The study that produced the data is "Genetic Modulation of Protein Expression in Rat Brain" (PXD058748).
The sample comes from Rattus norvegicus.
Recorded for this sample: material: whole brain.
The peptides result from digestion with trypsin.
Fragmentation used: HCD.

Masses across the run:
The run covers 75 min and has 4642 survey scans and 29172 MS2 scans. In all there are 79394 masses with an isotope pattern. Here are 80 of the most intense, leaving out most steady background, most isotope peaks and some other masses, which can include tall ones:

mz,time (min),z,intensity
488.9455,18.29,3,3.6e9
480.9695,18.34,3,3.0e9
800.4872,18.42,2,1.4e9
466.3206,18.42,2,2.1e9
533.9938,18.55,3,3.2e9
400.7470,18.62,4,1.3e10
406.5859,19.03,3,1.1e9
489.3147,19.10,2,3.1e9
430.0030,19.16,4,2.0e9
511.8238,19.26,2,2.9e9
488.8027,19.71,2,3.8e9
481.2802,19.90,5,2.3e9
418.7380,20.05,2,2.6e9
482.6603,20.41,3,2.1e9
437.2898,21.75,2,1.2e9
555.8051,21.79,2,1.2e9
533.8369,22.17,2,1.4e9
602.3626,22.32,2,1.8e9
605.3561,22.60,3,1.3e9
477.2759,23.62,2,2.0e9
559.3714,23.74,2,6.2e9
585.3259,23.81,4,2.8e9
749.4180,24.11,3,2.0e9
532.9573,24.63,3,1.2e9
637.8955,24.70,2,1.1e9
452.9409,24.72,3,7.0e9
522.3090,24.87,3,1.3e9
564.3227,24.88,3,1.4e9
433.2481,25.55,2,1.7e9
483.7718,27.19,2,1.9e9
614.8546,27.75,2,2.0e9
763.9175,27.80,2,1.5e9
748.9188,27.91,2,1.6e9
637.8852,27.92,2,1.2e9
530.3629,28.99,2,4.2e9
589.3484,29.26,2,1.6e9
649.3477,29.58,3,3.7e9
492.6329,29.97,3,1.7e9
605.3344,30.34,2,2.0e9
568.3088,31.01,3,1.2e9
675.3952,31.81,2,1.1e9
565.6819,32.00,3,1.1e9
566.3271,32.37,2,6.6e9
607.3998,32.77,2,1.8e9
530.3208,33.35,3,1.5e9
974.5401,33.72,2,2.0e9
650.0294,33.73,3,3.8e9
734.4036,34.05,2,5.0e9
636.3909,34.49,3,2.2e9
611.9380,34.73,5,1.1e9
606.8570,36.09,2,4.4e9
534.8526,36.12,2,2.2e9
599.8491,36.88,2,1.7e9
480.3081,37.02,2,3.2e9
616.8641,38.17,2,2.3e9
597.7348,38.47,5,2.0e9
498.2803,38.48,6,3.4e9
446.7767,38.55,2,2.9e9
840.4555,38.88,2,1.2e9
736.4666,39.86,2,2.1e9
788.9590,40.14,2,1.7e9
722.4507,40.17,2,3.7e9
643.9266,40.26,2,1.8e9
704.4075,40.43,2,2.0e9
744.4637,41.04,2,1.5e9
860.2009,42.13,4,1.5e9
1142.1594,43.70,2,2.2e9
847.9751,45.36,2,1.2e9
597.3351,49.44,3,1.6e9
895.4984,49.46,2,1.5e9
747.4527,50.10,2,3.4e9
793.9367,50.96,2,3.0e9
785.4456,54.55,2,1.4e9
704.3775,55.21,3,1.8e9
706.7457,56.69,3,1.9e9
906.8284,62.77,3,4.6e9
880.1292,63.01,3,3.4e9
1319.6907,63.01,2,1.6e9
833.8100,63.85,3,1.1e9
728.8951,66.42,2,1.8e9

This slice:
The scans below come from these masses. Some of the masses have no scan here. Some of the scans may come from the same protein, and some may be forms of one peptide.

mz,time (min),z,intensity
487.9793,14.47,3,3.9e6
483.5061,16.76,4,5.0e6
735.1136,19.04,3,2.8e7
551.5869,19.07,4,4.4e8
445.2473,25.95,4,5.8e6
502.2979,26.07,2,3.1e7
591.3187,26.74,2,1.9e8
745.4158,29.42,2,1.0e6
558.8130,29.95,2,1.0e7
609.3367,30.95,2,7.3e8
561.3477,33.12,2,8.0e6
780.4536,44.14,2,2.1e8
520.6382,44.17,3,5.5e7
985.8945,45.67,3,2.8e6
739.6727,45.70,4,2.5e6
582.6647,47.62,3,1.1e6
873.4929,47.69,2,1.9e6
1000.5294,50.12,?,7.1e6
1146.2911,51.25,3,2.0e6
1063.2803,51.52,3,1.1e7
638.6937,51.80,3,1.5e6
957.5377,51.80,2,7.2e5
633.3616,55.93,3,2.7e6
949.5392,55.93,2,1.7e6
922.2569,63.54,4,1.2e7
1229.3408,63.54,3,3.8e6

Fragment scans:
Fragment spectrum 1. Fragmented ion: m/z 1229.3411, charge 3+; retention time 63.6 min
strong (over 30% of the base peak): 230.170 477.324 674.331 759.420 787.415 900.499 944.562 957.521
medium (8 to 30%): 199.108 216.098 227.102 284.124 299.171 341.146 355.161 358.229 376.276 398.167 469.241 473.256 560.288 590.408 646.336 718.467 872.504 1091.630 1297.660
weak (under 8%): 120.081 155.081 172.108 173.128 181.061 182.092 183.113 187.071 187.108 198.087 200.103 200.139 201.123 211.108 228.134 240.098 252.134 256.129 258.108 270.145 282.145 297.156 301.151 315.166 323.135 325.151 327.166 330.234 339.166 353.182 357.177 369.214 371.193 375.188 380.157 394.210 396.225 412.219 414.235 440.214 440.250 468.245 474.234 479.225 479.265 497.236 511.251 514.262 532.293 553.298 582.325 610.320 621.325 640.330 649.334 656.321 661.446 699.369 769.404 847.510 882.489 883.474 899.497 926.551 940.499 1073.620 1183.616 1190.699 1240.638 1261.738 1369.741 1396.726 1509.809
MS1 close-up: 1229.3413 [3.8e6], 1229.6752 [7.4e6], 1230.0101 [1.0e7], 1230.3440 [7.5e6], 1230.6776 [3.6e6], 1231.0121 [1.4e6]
Fragment annotation: [(120.08, "imm F"), (155.08, "int. GP"), (172.11, "int. QA-CO"), (173.13, "int. LS-CO"), (183.11, "int. LS-H2O"), (187.07, "int. EG"), (187.11, "int. VS"), (198.09, "int. SQ-H2O"), (199.11, "int. PE-CO"), (200.10, "int. QA"), (200.14, "int. NL-CO"), (201.12, "int. LS"), (216.10, "int. SQ"), (227.10, "int. PE"), (228.13, "int. NL"), (230.17, "whole tag"), (240.10, "int. EGA-H2O"), (258.11, "int. EGA"), (284.12, "int. GPE"), (297.16, "int. SNL-H2O"), (299.17, "int. VQA"), (315.17, "int. SNL"), (330.23, "a1"), (341.15, "int. GPEG"), (355.16, "int. PEGA"), (358.23, "b1"), (371.19, "int. EGAL"), (375.19, "int. SSTV"), (376.28, "y1"), (414.24, "int. VVSQ"), (440.21, "int. PEGGV"), (468.25, "int. PEGAL"), (473.26, "b2"), (477.32, "y2"), (532.29, "a3"), (553.30, "int. PEGGVL"), (560.29, "b3"), (590.41, "y3"), (646.34, "a4"), (656.32, "b4-H2O"), (661.45, "y4"), (674.33, "b4"), (718.47, "y5"), (759.42, "a5"), (769.40, "b5-H2O"), (787.42, "b5"), (847.51, "y6"), (872.50, "a6"), (882.49, "b6-H2O"), (883.47, "b6-NH3"), (900.50, "b6"), (926.55, "y7-H2O"), (940.50, "b7-NH3"), (944.56, "y7"), (957.52, "b7"), (1073.62, "y8-H2O"), (1091.63, "y8"), (1183.62, "b9"), (1190.70, "y9"), (1240.64, "b10"), (1261.74, "y10"), (1297.66, "b11"), (1396.73, "b12"), (1509.81, "b13")]
Peptide: (tmt)-QDSNLIGPEGGVLSSTVVSQVQAVFPEGALTK(tmt) (confidence 99%)
Source protein: Ankyrin 2 (Ank2, A0A0G2KAS9)

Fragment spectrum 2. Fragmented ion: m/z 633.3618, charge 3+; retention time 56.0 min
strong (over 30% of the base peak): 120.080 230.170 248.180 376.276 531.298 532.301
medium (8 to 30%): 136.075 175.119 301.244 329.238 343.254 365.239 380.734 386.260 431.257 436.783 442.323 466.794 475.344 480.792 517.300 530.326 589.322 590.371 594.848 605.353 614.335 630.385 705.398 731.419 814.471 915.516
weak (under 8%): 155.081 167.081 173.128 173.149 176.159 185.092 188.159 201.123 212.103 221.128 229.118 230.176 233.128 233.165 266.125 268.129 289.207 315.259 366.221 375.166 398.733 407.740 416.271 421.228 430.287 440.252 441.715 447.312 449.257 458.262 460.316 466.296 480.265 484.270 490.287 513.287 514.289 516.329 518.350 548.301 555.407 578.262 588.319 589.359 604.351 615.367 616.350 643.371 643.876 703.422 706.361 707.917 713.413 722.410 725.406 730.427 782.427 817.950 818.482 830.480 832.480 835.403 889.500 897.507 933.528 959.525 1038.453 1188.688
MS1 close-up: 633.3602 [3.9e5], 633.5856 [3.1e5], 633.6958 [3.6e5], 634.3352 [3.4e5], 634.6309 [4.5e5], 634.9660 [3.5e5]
Fragment annotation: [(120.08, "imm F"), (230.17, "whole tag"), (376.28, "y1"), (386.26, "b2"), (475.34, "y2"), (517.30, "b3"), (590.37, "y3"), (630.39, "b4"), (705.40, "y4"), (814.47, "b6-H2O"), (818.48, "y5"), (832.48, "b6"), (915.52, "b7-H2O"), (933.53, "b7")]
Peptide: (tmt)-GVMLTTTFLDDVK(tmt) (confidence 99%)
Source protein: Complement component C9 (C9, Q62930)

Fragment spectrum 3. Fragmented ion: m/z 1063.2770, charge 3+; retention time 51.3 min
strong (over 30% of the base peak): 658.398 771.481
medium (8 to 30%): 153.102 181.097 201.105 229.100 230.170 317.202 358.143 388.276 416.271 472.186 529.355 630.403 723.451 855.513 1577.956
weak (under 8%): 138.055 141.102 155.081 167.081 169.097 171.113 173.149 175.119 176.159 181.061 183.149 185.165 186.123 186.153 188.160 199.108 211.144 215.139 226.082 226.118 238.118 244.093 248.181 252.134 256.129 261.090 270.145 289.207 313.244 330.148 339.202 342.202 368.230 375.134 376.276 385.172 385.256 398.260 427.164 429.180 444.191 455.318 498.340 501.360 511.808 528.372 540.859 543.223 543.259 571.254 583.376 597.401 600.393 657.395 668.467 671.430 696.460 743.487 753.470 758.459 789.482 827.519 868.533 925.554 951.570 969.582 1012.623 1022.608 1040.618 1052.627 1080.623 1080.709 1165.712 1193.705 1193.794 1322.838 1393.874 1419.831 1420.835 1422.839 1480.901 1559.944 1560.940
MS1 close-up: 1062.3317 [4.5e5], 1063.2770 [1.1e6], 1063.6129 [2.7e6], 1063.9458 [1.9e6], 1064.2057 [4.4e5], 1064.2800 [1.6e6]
Fragment annotation: [(141.10, "int. AP-CO"), (169.10, "int. AP"), (171.11, "int. PT-CO"), (175.12, "y1"), (181.10, "int. PT-H2O"), (183.15, "int. IP-CO"), (199.11, "int. PT"), (201.11, "int. PM-CO"), (211.14, "int. IP"), (226.08, "int. EN-H2O"), (226.12, "int. PQ"), (229.10, "int. PM"), (230.17, "whole tag"), (238.12, "int. PSA-H2O"), (244.09, "int. EN"), (252.13, "int. PTA-H2O"), (256.13, "int. PSA"), (261.09, "int. ME"), (270.15, "int. PTA"), (289.21, "a1"), (317.20, "b1"), (339.20, "int. PQI"), (342.20, "int. VIE"), (358.14, "int. PME"), (368.23, "y3-NH3"), (375.13, "int. MEN"), (385.17, "int. PSAE"), (385.26, "y3"), (388.28, "a2"), (398.26, "b2-H2O"), (416.27, "b2"), (429.18, "int. APME"), (455.32, "int. K(tmt)P"), (472.19, "int. PMEN"), (498.34, "y4"), (501.36, "a3"), (529.36, "b3"), (540.86, "y7 2+"), (571.25, "int. PMENV"), (583.38, "int. K(tmt)PQ"), (597.40, "y8 2+"), (600.39, "int. EIK(tmt)"), (630.40, "a4"), (658.40, "b4"), (671.43, "int. AEIK(tmt)"), (696.46, "int. IK(tmt)PQ"), (723.45, "y6"), (743.49, "a5"), (753.47, "b5-H2O"), (771.48, "b5"), (789.48, "y12 2+"), (855.51, "int. PSAEIK(tmt)"), (868.53, "b6"), (951.57, "b7-H2O"), (969.58, "b7"), (1012.62, "a8"), (1022.61, "b8-H2O"), (1040.62, "b8"), (1080.71, "y7"), (1193.79, "y8"), (1322.84, "y9"), (1393.87, "y10"), (1480.90, "y11"), (1559.94, "y12-H2O"), (1560.94, "y12-NH3"), (1577.96, "y12")]
Peptide: (tmt)-SVIEIPTAPMENVPSAEIK(tmt)PQIPIR (confidence 99%)
Source protein: Ankyrin 2 (Ank2, A0A0G2KAS9)

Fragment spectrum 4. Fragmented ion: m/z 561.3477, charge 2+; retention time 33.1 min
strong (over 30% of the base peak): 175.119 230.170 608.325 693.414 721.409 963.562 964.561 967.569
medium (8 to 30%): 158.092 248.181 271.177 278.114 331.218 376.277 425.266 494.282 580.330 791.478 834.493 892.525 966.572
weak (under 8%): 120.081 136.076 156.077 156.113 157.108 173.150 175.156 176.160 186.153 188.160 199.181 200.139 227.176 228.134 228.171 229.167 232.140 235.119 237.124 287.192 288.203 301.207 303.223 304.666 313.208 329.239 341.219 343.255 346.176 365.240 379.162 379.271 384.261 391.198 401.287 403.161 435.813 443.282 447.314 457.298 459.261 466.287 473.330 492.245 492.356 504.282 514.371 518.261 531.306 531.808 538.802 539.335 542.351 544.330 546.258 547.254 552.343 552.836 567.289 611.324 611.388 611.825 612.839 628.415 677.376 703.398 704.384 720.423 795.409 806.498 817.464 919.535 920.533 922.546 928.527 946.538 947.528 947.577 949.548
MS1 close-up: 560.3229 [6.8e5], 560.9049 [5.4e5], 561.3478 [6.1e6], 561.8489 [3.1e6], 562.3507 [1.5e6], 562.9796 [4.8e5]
Fragment annotation: [(136.08, "imm Y"), (157.11, "y1-H2O"), (158.09, "y1-NH3"), (175.12, "y1"), (199.18, "int. II-CO"), (200.14, "int. NI-CO"), (227.18, "int. II"), (228.13, "int. NI"), (230.17, "whole tag"), (271.18, "y2-NH3"), (278.11, "int. YN"), (288.20, "y2"), (303.22, "a1"), (331.22, "b1"), (341.22, "int. NII"), (384.26, "y3-NH3"), (391.20, "int. YNI"), (401.29, "y3"), (466.29, "a2"), (494.28, "b2"), (504.28, "int. YNII"), (514.37, "y4"), (552.34, "p-H2O 2+"), (552.84, "p-NH3 2+"), (580.33, "a3"), (608.33, "b3"), (611.39, "y5-NH3"), (628.42, "y5"), (693.41, "a4"), (703.40, "b4-H2O"), (704.38, "b4-NH3"), (721.41, "b4"), (791.48, "y6"), (806.50, "a5"), (817.46, "b5-NH3"), (834.49, "b5"), (947.58, "b6")]
Peptide: (tmt)-TYNIILR (confidence 85%); or (tmt)-TYNLIIR (confidence 10%)
Source protein: cGMP-dependent protein kinase (Prkg1, A0A8I6A9E8)

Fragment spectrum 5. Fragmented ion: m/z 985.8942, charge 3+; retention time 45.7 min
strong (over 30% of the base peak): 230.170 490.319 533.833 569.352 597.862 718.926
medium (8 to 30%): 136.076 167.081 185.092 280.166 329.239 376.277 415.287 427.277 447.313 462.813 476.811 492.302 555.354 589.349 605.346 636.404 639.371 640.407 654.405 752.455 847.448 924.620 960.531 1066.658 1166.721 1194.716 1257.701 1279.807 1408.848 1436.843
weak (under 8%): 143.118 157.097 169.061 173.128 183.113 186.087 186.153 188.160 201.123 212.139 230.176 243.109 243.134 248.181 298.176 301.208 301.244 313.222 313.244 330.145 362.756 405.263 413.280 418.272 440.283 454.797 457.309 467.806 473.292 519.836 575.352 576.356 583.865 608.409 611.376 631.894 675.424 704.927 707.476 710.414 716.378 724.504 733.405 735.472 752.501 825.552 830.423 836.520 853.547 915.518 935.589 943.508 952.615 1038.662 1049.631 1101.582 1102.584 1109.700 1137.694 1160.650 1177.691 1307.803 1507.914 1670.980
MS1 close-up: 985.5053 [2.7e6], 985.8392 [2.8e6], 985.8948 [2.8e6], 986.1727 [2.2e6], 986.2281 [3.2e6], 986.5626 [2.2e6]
Fragment annotation: [(136.08, "imm Y"), (157.10, "int. PS-CO"), (167.08, "int. PS-H2O"), (173.13, "int. VT-CO"), (183.11, "int. VT-H2O"), (185.09, "int. PS"), (186.09, "int. NA"), (201.12, "int. VT"), (230.17, "whole tag"), (243.11, "int. NQ"), (243.13, "int. LE"), (280.17, "int. PSI-H2O"), (298.18, "int. PSI"), (301.21, "b1"), (376.28, "y1"), (418.27, "b6-H2O 2+"), (427.28, "b6 2+"), (440.28, "b2-NH3"), (457.31, "b2"), (467.81, "b7-H2O 2+"), (473.29, "y2-NH3"), (476.81, "b7 2+"), (490.32, "y2"), (533.83, "b8 2+"), (569.35, "b9 2+"), (589.35, "b10-NH3 2+"), (597.86, "b10 2+"), (605.35, "y3"), (636.40, "b4-NH3"), (654.41, "b11 2+"), (710.41, "b12-NH3 2+"), (716.38, "y4-NH3"), (718.93, "b12 2+"), (724.50, "a5"), (733.41, "y4"), (735.47, "b5-NH3"), (752.50, "b5"), (825.55, "a6"), (830.42, "y5-NH3"), (836.52, "b6-NH3"), (847.45, "y5"), (853.55, "b6"), (924.62, "a7"), (935.59, "b7-NH3"), (943.51, "y6-NH3"), (952.62, "b7"), (960.53, "y6"), (1038.66, "a8"), (1049.63, "b8-NH3"), (1066.66, "b8"), (1102.58, "y18 2+"), (1109.70, "a9"), (1137.69, "b9"), (1160.65, "y8"), (1166.72, "a10"), (1177.69, "b10-NH3"), (1194.72, "b10"), (1257.70, "y9"), (1279.81, "a11"), (1307.80, "b11"), (1408.85, "a12"), (1436.84, "b12")]
Peptide: (tmt)-ARPVVTVNAGLEVYPSILNQDNK(tmt) (confidence 99%)
Source protein: Integrin subunit alpha V (Itgav, F1LZX9)

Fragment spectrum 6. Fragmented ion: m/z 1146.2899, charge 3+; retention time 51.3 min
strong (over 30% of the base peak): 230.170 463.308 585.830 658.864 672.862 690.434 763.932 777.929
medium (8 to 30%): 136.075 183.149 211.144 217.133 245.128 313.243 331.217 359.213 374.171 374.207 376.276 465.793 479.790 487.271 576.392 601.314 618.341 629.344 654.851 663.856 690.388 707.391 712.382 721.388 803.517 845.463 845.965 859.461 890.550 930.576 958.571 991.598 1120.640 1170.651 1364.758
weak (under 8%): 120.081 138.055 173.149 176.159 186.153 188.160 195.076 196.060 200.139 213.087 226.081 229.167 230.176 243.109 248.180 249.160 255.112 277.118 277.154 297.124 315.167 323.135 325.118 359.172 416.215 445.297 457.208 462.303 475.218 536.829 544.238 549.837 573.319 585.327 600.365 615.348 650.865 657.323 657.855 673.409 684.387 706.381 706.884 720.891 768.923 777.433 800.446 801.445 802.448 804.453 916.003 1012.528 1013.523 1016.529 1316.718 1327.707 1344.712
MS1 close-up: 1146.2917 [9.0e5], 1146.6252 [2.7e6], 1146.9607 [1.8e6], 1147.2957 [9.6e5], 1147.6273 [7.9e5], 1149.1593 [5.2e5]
Fragment annotation: [(120.08, "imm F"), (136.08, "imm Y"), (183.15, "int. PL-CO"), (211.14, "int. PL"), (213.09, "int. PD"), (217.13, "int. PF-CO"), (230.17, "whole tag"), (243.11, "int. QN"), (245.13, "int. PF"), (249.16, "int. LY-CO"), (277.12, "int. FE"), (277.15, "int. LY"), (315.17, "int. SLN"), (331.22, "a1"), (359.17, "int. NPF"), (359.21, "b1"), (374.17, "int. PFE"), (374.21, "int. PLY"), (376.28, "y1"), (416.22, "int. TSLN"), (445.30, "y2-H2O"), (463.31, "y2"), (475.22, "int. PFET"), (479.79, "b4 2+"), (487.27, "b2"), (573.32, "a3"), (576.39, "y3"), (585.83, "b6 2+"), (600.37, "int. QNK(tmt)"), (601.31, "b3"), (615.35, "int. PLYIQ"), (629.34, "b7 2+"), (663.86, "b8-H2O 2+"), (672.86, "b8 2+"), (673.41, "y4-NH3"), (684.39, "int. NK(tmt)PD"), (690.43, "y4"), (712.38, "b9-H2O 2+"), (721.39, "b9 2+"), (768.92, "b10-H2O 2+"), (777.93, "b10 2+"), (803.52, "y5"), (859.46, "b11 2+"), (890.55, "y6"), (916.00, "b12 2+"), (930.58, "a4"), (958.57, "b4"), (991.60, "y7"), (1120.64, "y8"), (1170.65, "b6"), (1316.72, "a8"), (1344.71, "b8"), (1364.76, "y10")]
Peptide: (tmt)-EQNK(tmt)PDSSPLYIQNPFETSLNISK(tmt) (confidence 99%)
Source protein: Mitochondrial poly(A) polymerase (Mtpap, D3ZPN5)

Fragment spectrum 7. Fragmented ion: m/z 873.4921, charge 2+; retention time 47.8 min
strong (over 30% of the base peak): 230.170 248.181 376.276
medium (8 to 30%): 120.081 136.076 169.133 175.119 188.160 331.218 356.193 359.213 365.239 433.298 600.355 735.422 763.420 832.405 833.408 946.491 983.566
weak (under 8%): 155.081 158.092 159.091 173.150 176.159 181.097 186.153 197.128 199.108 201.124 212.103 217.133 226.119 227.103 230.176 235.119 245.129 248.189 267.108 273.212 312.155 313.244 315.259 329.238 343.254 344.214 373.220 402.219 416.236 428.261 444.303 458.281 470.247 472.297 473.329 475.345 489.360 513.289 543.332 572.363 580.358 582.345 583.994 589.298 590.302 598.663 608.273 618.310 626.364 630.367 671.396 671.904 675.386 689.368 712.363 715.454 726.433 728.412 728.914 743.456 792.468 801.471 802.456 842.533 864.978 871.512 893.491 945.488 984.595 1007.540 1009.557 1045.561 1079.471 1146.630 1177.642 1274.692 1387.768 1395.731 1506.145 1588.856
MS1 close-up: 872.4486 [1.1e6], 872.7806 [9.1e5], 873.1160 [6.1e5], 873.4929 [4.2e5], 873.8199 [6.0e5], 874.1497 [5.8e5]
Fragment annotation: [(120.08, "imm F"), (136.08, "imm Y"), (158.09, "y1-NH3"), (175.12, "y1"), (230.17, "whole tag"), (331.22, "a1"), (356.19, "y3-NH3"), (359.21, "b1"), (373.22, "y3"), (444.30, "a2"), (472.30, "b2"), (572.36, "a3"), (582.35, "b3-H2O"), (600.36, "b3"), (626.36, "y6"), (735.42, "a4"), (763.42, "b4"), (864.98, "p-NH3 2+"), (983.57, "y9"), (1007.54, "b6"), (1146.63, "y10"), (1177.64, "b8"), (1274.69, "b9"), (1387.77, "y12")]
Peptide: (tmt)-EIQYPFLGPVPTR (confidence 99%)
Source protein: N-alpha-acetyltransferase 25, NatB auxiliary subunit (Naa25, Q6QI44)

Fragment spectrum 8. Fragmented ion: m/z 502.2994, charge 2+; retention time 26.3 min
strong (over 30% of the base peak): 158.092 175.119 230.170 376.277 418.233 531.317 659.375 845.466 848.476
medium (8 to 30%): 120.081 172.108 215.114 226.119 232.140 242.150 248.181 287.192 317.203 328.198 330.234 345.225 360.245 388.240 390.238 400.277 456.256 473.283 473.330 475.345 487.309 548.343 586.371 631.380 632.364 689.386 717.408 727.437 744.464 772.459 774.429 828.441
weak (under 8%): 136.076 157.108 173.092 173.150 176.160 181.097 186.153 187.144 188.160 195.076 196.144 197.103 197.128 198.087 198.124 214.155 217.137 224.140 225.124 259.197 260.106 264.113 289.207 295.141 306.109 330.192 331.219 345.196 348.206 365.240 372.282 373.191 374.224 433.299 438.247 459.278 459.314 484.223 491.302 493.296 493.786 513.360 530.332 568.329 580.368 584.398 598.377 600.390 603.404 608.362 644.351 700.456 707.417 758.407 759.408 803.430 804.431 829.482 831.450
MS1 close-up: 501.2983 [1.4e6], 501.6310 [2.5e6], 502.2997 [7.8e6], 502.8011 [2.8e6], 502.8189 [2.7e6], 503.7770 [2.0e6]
Fragment annotation: [(157.11, "y1-H2O"), (158.09, "y1-NH3"), (175.12, "y1"), (214.16, "int. IQ-CO"), (215.11, "y2-NH3"), (230.17, "whole tag"), (232.14, "y2"), (242.15, "int. IQ"), (259.20, "a1"), (287.19, "b1"), (328.20, "y3-NH3"), (345.23, "y3"), (373.19, "int. MIQ"), (390.24, "a2"), (418.23, "b2"), (456.26, "y4-NH3"), (473.28, "y4"), (493.30, "p-H2O 2+"), (493.79, "p-NH3 2+"), (531.32, "b3"), (586.37, "y5"), (631.38, "a4"), (659.38, "b4"), (717.41, "y6"), (744.46, "a5"), (772.46, "b5"), (829.48, "b6")]
Peptide: (tmt)-GMIQLGR (confidence 99%)
Source protein: Complement component C9 (C9, Q62930)

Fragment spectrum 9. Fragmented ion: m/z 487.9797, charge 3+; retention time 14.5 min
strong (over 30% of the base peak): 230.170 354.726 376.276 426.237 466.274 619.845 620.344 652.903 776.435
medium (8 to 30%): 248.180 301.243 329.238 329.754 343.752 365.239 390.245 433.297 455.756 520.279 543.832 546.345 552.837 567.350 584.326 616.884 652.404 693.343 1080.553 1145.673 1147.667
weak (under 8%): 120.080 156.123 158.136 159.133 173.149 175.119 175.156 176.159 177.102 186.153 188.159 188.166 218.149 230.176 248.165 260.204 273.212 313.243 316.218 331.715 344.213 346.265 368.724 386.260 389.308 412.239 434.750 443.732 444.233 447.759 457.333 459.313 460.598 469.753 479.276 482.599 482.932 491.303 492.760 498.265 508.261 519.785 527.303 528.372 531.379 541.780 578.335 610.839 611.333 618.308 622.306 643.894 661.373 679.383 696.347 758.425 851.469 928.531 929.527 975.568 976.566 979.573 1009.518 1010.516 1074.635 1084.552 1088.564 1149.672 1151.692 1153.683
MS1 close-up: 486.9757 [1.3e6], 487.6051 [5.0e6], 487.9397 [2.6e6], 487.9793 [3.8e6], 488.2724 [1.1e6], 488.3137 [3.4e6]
Fragment annotation: [(230.17, "whole tag"), (301.24, "a1"), (329.24, "b1"), (343.75, "b2 2+"), (376.28, "y1"), (491.30, "y2"), (543.83, "b6 2+"), (567.35, "y6 2+"), (578.34, "y3"), (661.37, "y4-H2O"), (679.38, "y4"), (758.43, "y5-H2O"), (776.44, "y5")]
Peptide: (tmt)-VK(tmt)PTSDK(tmt) (confidence 99%)
Source protein: Microtubule-associated protein 6 (Map6, Q63560)

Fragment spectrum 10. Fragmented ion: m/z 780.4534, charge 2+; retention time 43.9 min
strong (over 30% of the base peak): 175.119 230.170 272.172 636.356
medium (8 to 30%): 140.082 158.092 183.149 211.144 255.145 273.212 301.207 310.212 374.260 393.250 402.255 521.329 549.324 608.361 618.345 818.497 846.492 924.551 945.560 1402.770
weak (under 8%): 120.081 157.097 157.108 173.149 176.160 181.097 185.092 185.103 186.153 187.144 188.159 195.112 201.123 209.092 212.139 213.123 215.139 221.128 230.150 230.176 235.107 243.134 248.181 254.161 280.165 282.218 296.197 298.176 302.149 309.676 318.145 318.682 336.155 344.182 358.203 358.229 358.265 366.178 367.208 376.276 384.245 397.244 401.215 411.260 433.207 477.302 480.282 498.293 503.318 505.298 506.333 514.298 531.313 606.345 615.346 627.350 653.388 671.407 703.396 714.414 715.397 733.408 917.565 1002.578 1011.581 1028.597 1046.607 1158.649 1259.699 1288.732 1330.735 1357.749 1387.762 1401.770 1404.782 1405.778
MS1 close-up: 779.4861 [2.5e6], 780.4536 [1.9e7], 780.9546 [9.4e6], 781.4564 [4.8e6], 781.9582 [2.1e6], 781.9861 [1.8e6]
Fragment annotation: [(120.08, "imm F"), (157.10, "int. SP-CO"), (157.11, "y1-H2O"), (158.09, "y1-NH3"), (175.12, "y1"), (183.15, "int. PI-CO"), (185.09, "int. SP"), (187.14, "int. TL-CO"), (201.12, "int. VT"), (211.14, "int. PI"), (215.14, "int. TL"), (230.17, "whole tag"), (235.11, "int. FS"), (243.13, "int. LE"), (254.16, "y2-H2O"), (255.15, "y2-NH3"), (272.17, "y2"), (273.21, "a1"), (280.17, "int. SPI-H2O"), (298.18, "int. SPI"), (301.21, "b1"), (310.21, "int. PIV"), (318.15, "int. TFS-H2O"), (336.16, "int. TFS"), (344.18, "int. TLE"), (374.26, "a2"), (384.25, "b2-H2O"), (397.24, "int. SPIV"), (401.22, "y3"), (402.26, "b2"), (411.26, "int. PIVT"), (433.21, "int. TFSP"), (514.30, "y4"), (521.33, "a3"), (531.31, "b3-H2O"), (549.32, "b3"), (608.36, "a4"), (615.35, "y5"), (618.35, "b4-H2O"), (636.36, "b4"), (653.39, "int. PIVTLE"), (714.41, "y6"), (715.40, "b5-H2O"), (733.41, "b5"), (818.50, "a6"), (846.49, "b6"), (917.57, "a7"), (924.55, "y8"), (945.56, "b7"), (1011.58, "y9"), (1028.60, "b8-H2O"), (1046.61, "b8"), (1158.65, "y10"), (1259.70, "y11"), (1288.73, "b10")]
Peptide: (tmt)-ATFSPIVTLEPR (confidence 99%)
Source protein: Ankyrin 2 (Ank2, A0A0G2KAS9)

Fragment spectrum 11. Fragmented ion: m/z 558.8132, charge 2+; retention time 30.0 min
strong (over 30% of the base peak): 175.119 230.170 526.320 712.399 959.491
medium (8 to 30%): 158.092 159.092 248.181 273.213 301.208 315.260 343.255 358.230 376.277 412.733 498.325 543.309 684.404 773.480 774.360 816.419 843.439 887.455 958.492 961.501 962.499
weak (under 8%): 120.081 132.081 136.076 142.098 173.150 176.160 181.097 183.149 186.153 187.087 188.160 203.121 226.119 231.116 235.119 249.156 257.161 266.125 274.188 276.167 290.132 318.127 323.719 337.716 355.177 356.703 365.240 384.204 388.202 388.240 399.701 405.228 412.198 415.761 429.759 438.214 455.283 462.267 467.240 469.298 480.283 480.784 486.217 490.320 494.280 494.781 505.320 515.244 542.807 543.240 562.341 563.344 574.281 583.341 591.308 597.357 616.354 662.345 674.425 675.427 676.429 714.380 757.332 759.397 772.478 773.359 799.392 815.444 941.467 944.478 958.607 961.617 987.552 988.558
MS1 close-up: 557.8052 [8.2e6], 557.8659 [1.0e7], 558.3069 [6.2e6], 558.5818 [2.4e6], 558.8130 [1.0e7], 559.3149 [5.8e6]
Fragment annotation: [(158.09, "y1-NH3"), (159.09, "imm W"), (175.12, "y1"), (226.12, "int. GPA"), (230.17, "whole tag"), (257.16, "y2-NH3"), (273.21, "a1"), (274.19, "y2"), (301.21, "b1"), (355.18, "int. PAW"), (358.23, "b2"), (388.20, "y3-NH3"), (405.23, "y3"), (412.20, "int. GPAW"), (455.28, "b3"), (486.22, "int. PAWM"), (498.33, "a4"), (526.32, "b4"), (574.28, "y4-NH3"), (591.31, "y4"), (662.35, "y5"), (684.40, "a5"), (712.40, "b5"), (759.40, "y6"), (799.39, "y7-NH3"), (815.44, "a6"), (816.42, "y7"), (843.44, "b6")]
Peptide: (tmt)-AGPAWMVR (confidence 99%)
Source protein: Microtubule-associated protein 6 (Map6, Q63560)

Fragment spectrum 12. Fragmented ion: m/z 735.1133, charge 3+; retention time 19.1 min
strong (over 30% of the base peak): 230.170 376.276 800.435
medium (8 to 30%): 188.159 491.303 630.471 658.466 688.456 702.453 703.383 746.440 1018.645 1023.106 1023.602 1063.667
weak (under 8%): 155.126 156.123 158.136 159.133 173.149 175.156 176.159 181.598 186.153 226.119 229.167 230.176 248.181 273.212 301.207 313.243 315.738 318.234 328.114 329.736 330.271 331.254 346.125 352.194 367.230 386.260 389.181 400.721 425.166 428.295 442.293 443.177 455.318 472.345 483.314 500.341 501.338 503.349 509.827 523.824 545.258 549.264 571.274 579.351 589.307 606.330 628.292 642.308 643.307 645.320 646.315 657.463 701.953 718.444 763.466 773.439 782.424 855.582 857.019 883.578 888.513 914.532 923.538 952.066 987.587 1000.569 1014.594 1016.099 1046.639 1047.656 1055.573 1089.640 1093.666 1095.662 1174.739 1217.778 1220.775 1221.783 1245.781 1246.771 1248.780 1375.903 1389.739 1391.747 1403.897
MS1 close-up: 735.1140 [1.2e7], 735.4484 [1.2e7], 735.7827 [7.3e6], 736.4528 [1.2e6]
Fragment annotation: [(226.12, "int. PQ"), (230.17, "whole tag"), (273.21, "a1"), (301.21, "b1"), (328.11, "int. PDD"), (329.74, "b2 2+"), (352.19, "y4 2+"), (376.28, "y1"), (389.18, "int. PQY"), (400.72, "y5 2+"), (425.17, "int. PPDD"), (442.29, "b4 2+"), (455.32, "int. K(tmt)P"), (491.30, "y2"), (523.82, "b5 2+"), (579.35, "y6 2+"), (589.31, "y3-NH3"), (606.33, "y3"), (630.47, "a2"), (658.47, "b2"), (702.45, "b6 2+"), (703.38, "y4"), (746.44, "int. K(tmt)PQY"), (773.44, "y9 2+"), (782.42, "y5-H2O"), (800.44, "y5"), (855.58, "a4"), (857.02, "b9 2+"), (883.58, "b4"), (914.53, "b10 2+"), (952.07, "y10 2+"), (1018.65, "a5"), (1046.64, "b5"), (1375.90, "a6"), (1403.90, "b6")]
Peptide: (tmt)-AK(tmt)PQYK(tmt)PPDDK(tmt) (confidence 99%)
Source protein: Microtubule-associated protein 6 (Map6, Q63560)

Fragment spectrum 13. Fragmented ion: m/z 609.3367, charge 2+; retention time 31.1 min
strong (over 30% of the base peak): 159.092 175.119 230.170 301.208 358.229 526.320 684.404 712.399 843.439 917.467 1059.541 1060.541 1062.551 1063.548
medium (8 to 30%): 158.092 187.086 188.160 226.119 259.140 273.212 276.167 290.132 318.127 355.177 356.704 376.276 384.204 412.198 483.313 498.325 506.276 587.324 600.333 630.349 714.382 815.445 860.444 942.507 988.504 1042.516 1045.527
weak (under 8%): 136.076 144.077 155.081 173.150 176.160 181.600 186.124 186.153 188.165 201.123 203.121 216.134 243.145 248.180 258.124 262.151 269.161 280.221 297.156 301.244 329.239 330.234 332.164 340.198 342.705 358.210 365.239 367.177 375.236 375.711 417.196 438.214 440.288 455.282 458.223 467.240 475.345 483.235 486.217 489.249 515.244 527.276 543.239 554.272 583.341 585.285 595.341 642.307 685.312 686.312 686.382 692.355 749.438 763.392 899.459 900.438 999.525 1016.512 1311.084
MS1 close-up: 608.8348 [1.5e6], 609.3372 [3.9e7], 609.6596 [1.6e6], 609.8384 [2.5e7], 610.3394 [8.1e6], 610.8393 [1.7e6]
Fragment annotation: [(155.08, "int. GP"), (158.09, "y1-NH3"), (159.09, "imm W"), (175.12, "y1"), (201.12, "int. VT"), (226.12, "int. GPA"), (230.17, "whole tag"), (258.12, "int. AW"), (259.14, "y2-NH3"), (273.21, "a1"), (276.17, "y2"), (290.13, "int. WM-CO"), (301.21, "b1"), (318.13, "int. WM"), (330.23, "a2"), (332.16, "int. MVT"), (355.18, "int. PAW"), (358.21, "y3-NH3"), (358.23, "b2"), (375.24, "y3"), (412.20, "int. GPAW"), (417.20, "int. WMV"), (455.28, "b3"), (486.22, "int. PAWM"), (489.25, "y4-NH3"), (498.33, "a4"), (506.28, "y4"), (526.32, "b4"), (585.29, "int. PAWMV"), (600.33, "p-H2O 2+"), (684.40, "a5"), (692.36, "y5"), (712.40, "b5"), (763.39, "y6"), (815.45, "a6"), (843.44, "b6"), (860.44, "y7"), (899.46, "y8-H2O"), (900.44, "y8-NH3"), (917.47, "y8"), (942.51, "b7")]
Peptide: (tmt)-AGPAWMVTR (confidence 99%)
Source protein: Microtubule-associated protein 6 (Map6, Q63560)

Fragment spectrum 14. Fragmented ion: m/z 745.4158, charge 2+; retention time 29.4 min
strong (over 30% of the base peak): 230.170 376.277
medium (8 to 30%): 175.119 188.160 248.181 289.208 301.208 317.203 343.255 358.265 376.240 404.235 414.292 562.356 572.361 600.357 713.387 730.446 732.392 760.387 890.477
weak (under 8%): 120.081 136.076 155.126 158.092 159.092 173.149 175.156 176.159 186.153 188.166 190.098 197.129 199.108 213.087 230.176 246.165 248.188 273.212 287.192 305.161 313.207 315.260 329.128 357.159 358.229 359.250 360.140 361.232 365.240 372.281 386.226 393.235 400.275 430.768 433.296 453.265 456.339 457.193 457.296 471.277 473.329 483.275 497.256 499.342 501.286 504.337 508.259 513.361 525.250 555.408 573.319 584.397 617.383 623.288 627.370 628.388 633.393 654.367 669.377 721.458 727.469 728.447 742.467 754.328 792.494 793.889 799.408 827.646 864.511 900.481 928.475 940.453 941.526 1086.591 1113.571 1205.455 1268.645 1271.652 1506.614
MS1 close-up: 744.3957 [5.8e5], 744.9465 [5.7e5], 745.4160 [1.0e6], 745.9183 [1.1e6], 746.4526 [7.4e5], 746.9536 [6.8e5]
Fragment annotation: [(159.09, "imm W"), (230.17, "whole tag"), (289.21, "a1"), (317.20, "b1"), (329.13, "int. C(cam)PA"), (357.16, "int. PVC(cam)"), (358.27, "y1-H2O"), (359.25, "y1-NH3"), (376.24, "a2"), (376.28, "y1"), (386.23, "b2-H2O"), (404.24, "b2"), (483.28, "b3-H2O"), (501.29, "b3"), (525.25, "int. PVC(cam)PA"), (562.36, "y2"), (572.36, "a4"), (600.36, "b4"), (633.39, "y3"), (730.45, "y4"), (732.39, "a5"), (760.39, "b5"), (890.48, "y5"), (900.48, "a7"), (928.48, "b7"), (1086.59, "y7")]
Peptide: (tmt)-SSPVC(cam)PAWK(tmt) (confidence 99%)
Source protein: TELO2-interacting protein 2 (Tti2, Q66H56)

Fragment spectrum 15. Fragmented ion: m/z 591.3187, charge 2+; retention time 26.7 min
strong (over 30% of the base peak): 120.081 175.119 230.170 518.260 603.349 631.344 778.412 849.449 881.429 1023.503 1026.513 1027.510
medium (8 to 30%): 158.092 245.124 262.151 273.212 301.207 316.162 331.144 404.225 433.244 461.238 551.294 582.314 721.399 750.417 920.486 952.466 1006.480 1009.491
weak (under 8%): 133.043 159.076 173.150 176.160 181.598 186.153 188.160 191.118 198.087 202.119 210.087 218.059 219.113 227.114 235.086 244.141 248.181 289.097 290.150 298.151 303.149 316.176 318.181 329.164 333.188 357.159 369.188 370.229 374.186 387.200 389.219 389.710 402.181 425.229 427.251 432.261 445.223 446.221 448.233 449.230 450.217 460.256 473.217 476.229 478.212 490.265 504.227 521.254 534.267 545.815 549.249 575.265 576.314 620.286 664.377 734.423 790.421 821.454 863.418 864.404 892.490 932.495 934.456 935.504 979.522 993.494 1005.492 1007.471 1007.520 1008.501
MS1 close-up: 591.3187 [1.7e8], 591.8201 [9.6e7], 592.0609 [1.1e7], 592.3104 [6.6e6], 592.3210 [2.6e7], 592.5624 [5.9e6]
Fragment annotation: [(120.08, "imm F"), (133.04, "imm C(cam)"), (158.09, "y1-NH3"), (159.08, "int. AS"), (175.12, "y1"), (191.12, "int. FA-CO"), (218.06, "int. C(cam)G"), (219.11, "int. FA"), (230.17, "whole tag"), (244.14, "y2-H2O"), (245.12, "y2-NH3"), (262.15, "y2"), (273.21, "a1"), (290.15, "int. FAA"), (301.21, "b1"), (316.16, "y3-NH3"), (318.18, "int. GLF"), (331.14, "int. C(cam)GL"), (333.19, "y3"), (387.20, "y4-NH3"), (389.22, "int. GLFA"), (404.23, "y4"), (433.24, "a2"), (461.24, "b2"), (478.21, "int. C(cam)GLF"), (490.27, "a3"), (518.26, "b3"), (534.27, "y5-NH3"), (551.29, "y5"), (582.31, "p-H2O 2+"), (603.35, "a4"), (631.34, "b4"), (664.38, "y6"), (721.40, "y7"), (750.42, "a5"), (778.41, "b5"), (821.45, "a6"), (849.45, "b6"), (863.42, "y8-H2O"), (864.40, "y8-NH3"), (881.43, "y8"), (892.49, "a7"), (920.49, "b7"), (979.52, "a8"), (1007.52, "b8")]
Peptide: (tmt)-AC(cam)GLFAASR (confidence 99%)
Source protein: aldose reductase (rCG_27939, A6IEL9)

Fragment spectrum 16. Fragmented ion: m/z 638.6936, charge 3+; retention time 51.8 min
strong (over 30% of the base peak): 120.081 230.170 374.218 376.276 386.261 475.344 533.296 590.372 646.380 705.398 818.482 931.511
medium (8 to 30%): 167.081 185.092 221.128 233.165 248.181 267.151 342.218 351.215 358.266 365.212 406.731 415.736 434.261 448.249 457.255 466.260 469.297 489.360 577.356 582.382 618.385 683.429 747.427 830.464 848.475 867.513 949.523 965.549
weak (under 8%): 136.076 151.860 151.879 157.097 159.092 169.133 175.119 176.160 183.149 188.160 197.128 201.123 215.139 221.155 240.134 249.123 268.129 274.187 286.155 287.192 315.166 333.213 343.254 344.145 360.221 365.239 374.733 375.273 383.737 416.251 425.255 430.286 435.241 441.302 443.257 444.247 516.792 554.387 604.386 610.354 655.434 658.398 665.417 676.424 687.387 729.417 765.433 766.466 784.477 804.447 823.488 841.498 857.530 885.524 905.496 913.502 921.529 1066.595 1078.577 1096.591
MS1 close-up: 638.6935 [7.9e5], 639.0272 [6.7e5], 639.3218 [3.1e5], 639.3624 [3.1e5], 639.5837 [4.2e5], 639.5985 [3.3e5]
Relative to scan 2, the neutral mass is about 16.00 Da heavier. The peaks in common include that scan's b2, y1, y2, y3, y4 and y5. Shifted by that mass: that scan's b3 to 533.30, b4 to 646.38, b6 to 848.48, b7 to 949.52.
Fragment annotation: [(120.08, "imm F"), (197.13, "int. LT-H2O"), (215.14, "int. LT"), (221.13, "int. TF-CO"), (230.17, "whole tag"), (249.12, "int. TF"), (287.19, "b1"), (344.15, "int. LDD"), (358.27, "a2"), (376.28, "y1"), (386.26, "b2"), (469.30, "b3-CH4SO"), (475.34, "y2"), (533.30, "b3"), (582.38, "b4-CH4SO"), (590.37, "y3"), (618.39, "a4"), (646.38, "b4"), (683.43, "b5-CH4SO"), (687.39, "y4-H2O"), (705.40, "y4"), (729.42, "b5-H2O"), (747.43, "b5"), (784.48, "b6-CH4SO"), (818.48, "y5"), (830.46, "b6-H2O"), (848.48, "b6"), (885.52, "b7-CH4SO"), (921.53, "a7"), (931.51, "b7-H2O"), (949.52, "b7"), (965.55, "y6"), (1066.60, "y7"), (1078.58, "b8-H2O"), (1096.59, "b8")]
Peptide: (tmt)-GVM(ox)LTTTFLDDVK(tmt) (confidence 99%)
Source protein: Complement component C9 (C9, Q62930)

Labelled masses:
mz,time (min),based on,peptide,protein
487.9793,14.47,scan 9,(tmt)-VK(tmt)PTSDK(tmt),Map6
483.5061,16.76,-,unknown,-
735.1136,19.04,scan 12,(tmt)-AK(tmt)PQYK(tmt)PPDDK(tmt),Map6
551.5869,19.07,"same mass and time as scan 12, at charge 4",(tmt)-AK(tmt)PQYK(tmt)PPDDK(tmt),Map6
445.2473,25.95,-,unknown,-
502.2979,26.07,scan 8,(tmt)-GMIQLGR,C9
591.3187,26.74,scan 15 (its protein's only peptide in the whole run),(tmt)-AC(cam)GLFAASR,aldose reductase (A6IEL9) (rests on one peptide)
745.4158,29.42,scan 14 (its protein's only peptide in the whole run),(tmt)-SSPVC(cam)PAWK(tmt),Tti2 (rests on one peptide)
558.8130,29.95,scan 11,(tmt)-AGPAWMVR,Map6
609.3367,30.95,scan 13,(tmt)-AGPAWMVTR,Map6
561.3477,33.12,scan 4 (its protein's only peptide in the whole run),(tmt)-TYNIILR,Prkg1 (rests on one peptide)
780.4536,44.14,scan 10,(tmt)-ATFSPIVTLEPR,Ank2
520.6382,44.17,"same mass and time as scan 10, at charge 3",(tmt)-ATFSPIVTLEPR,Ank2
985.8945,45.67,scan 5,(tmt)-ARPVVTVNAGLEVYPSILNQDNK(tmt),Itgav
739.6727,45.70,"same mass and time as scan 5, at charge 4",(tmt)-ARPVVTVNAGLEVYPSILNQDNK(tmt),Itgav
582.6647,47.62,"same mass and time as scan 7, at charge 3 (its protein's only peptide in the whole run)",(tmt)-EIQYPFLGPVPTR,Naa25 (rests on one peptide)
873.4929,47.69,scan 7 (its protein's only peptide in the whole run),(tmt)-EIQYPFLGPVPTR,Naa25 (rests on one peptide)
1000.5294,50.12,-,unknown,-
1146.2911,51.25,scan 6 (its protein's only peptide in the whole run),(tmt)-EQNK(tmt)PDSSPLYIQNPFETSLNISK(tmt),Mtpap (rests on one peptide)
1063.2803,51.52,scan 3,(tmt)-SVIEIPTAPMENVPSAEIK(tmt)PQIPIR,Ank2
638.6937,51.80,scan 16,(tmt)-GVM(ox)LTTTFLDDVK(tmt),C9
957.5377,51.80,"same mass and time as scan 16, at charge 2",(tmt)-GVM(ox)LTTTFLDDVK(tmt),C9
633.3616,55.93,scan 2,(tmt)-GVMLTTTFLDDVK(tmt),C9
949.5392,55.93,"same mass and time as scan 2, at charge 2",(tmt)-GVMLTTTFLDDVK(tmt),C9
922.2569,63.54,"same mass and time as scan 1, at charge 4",(tmt)-QDSNLIGPEGGVLSSTVVSQVQAVFPEGALTK(tmt),Ank2
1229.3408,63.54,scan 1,(tmt)-QDSNLIGPEGGVLSSTVVSQVQAVFPEGALTK(tmt),Ank2

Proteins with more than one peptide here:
- Scans 1, 3 and 10: 3 peptides of Ankyrin 2 (Ank2, A0A0G2KAS9). These scans cover residues 1174-1205, 1229-1240 and 3290-3314 of its 4013 residues.
- Scans 2, 8 and 16: 2 peptides of Complement component C9 (C9, Q62930). These scans cover residues 301-307 and 314-326 of its 554 residues.
- Scans 9, 11, 12 and 13: 4 peptides of Microtubule-associated protein 6 (Map6, Q63560). These scans cover residues 239-247, 423-430, 494-504 and 617-623 of its 952 residues.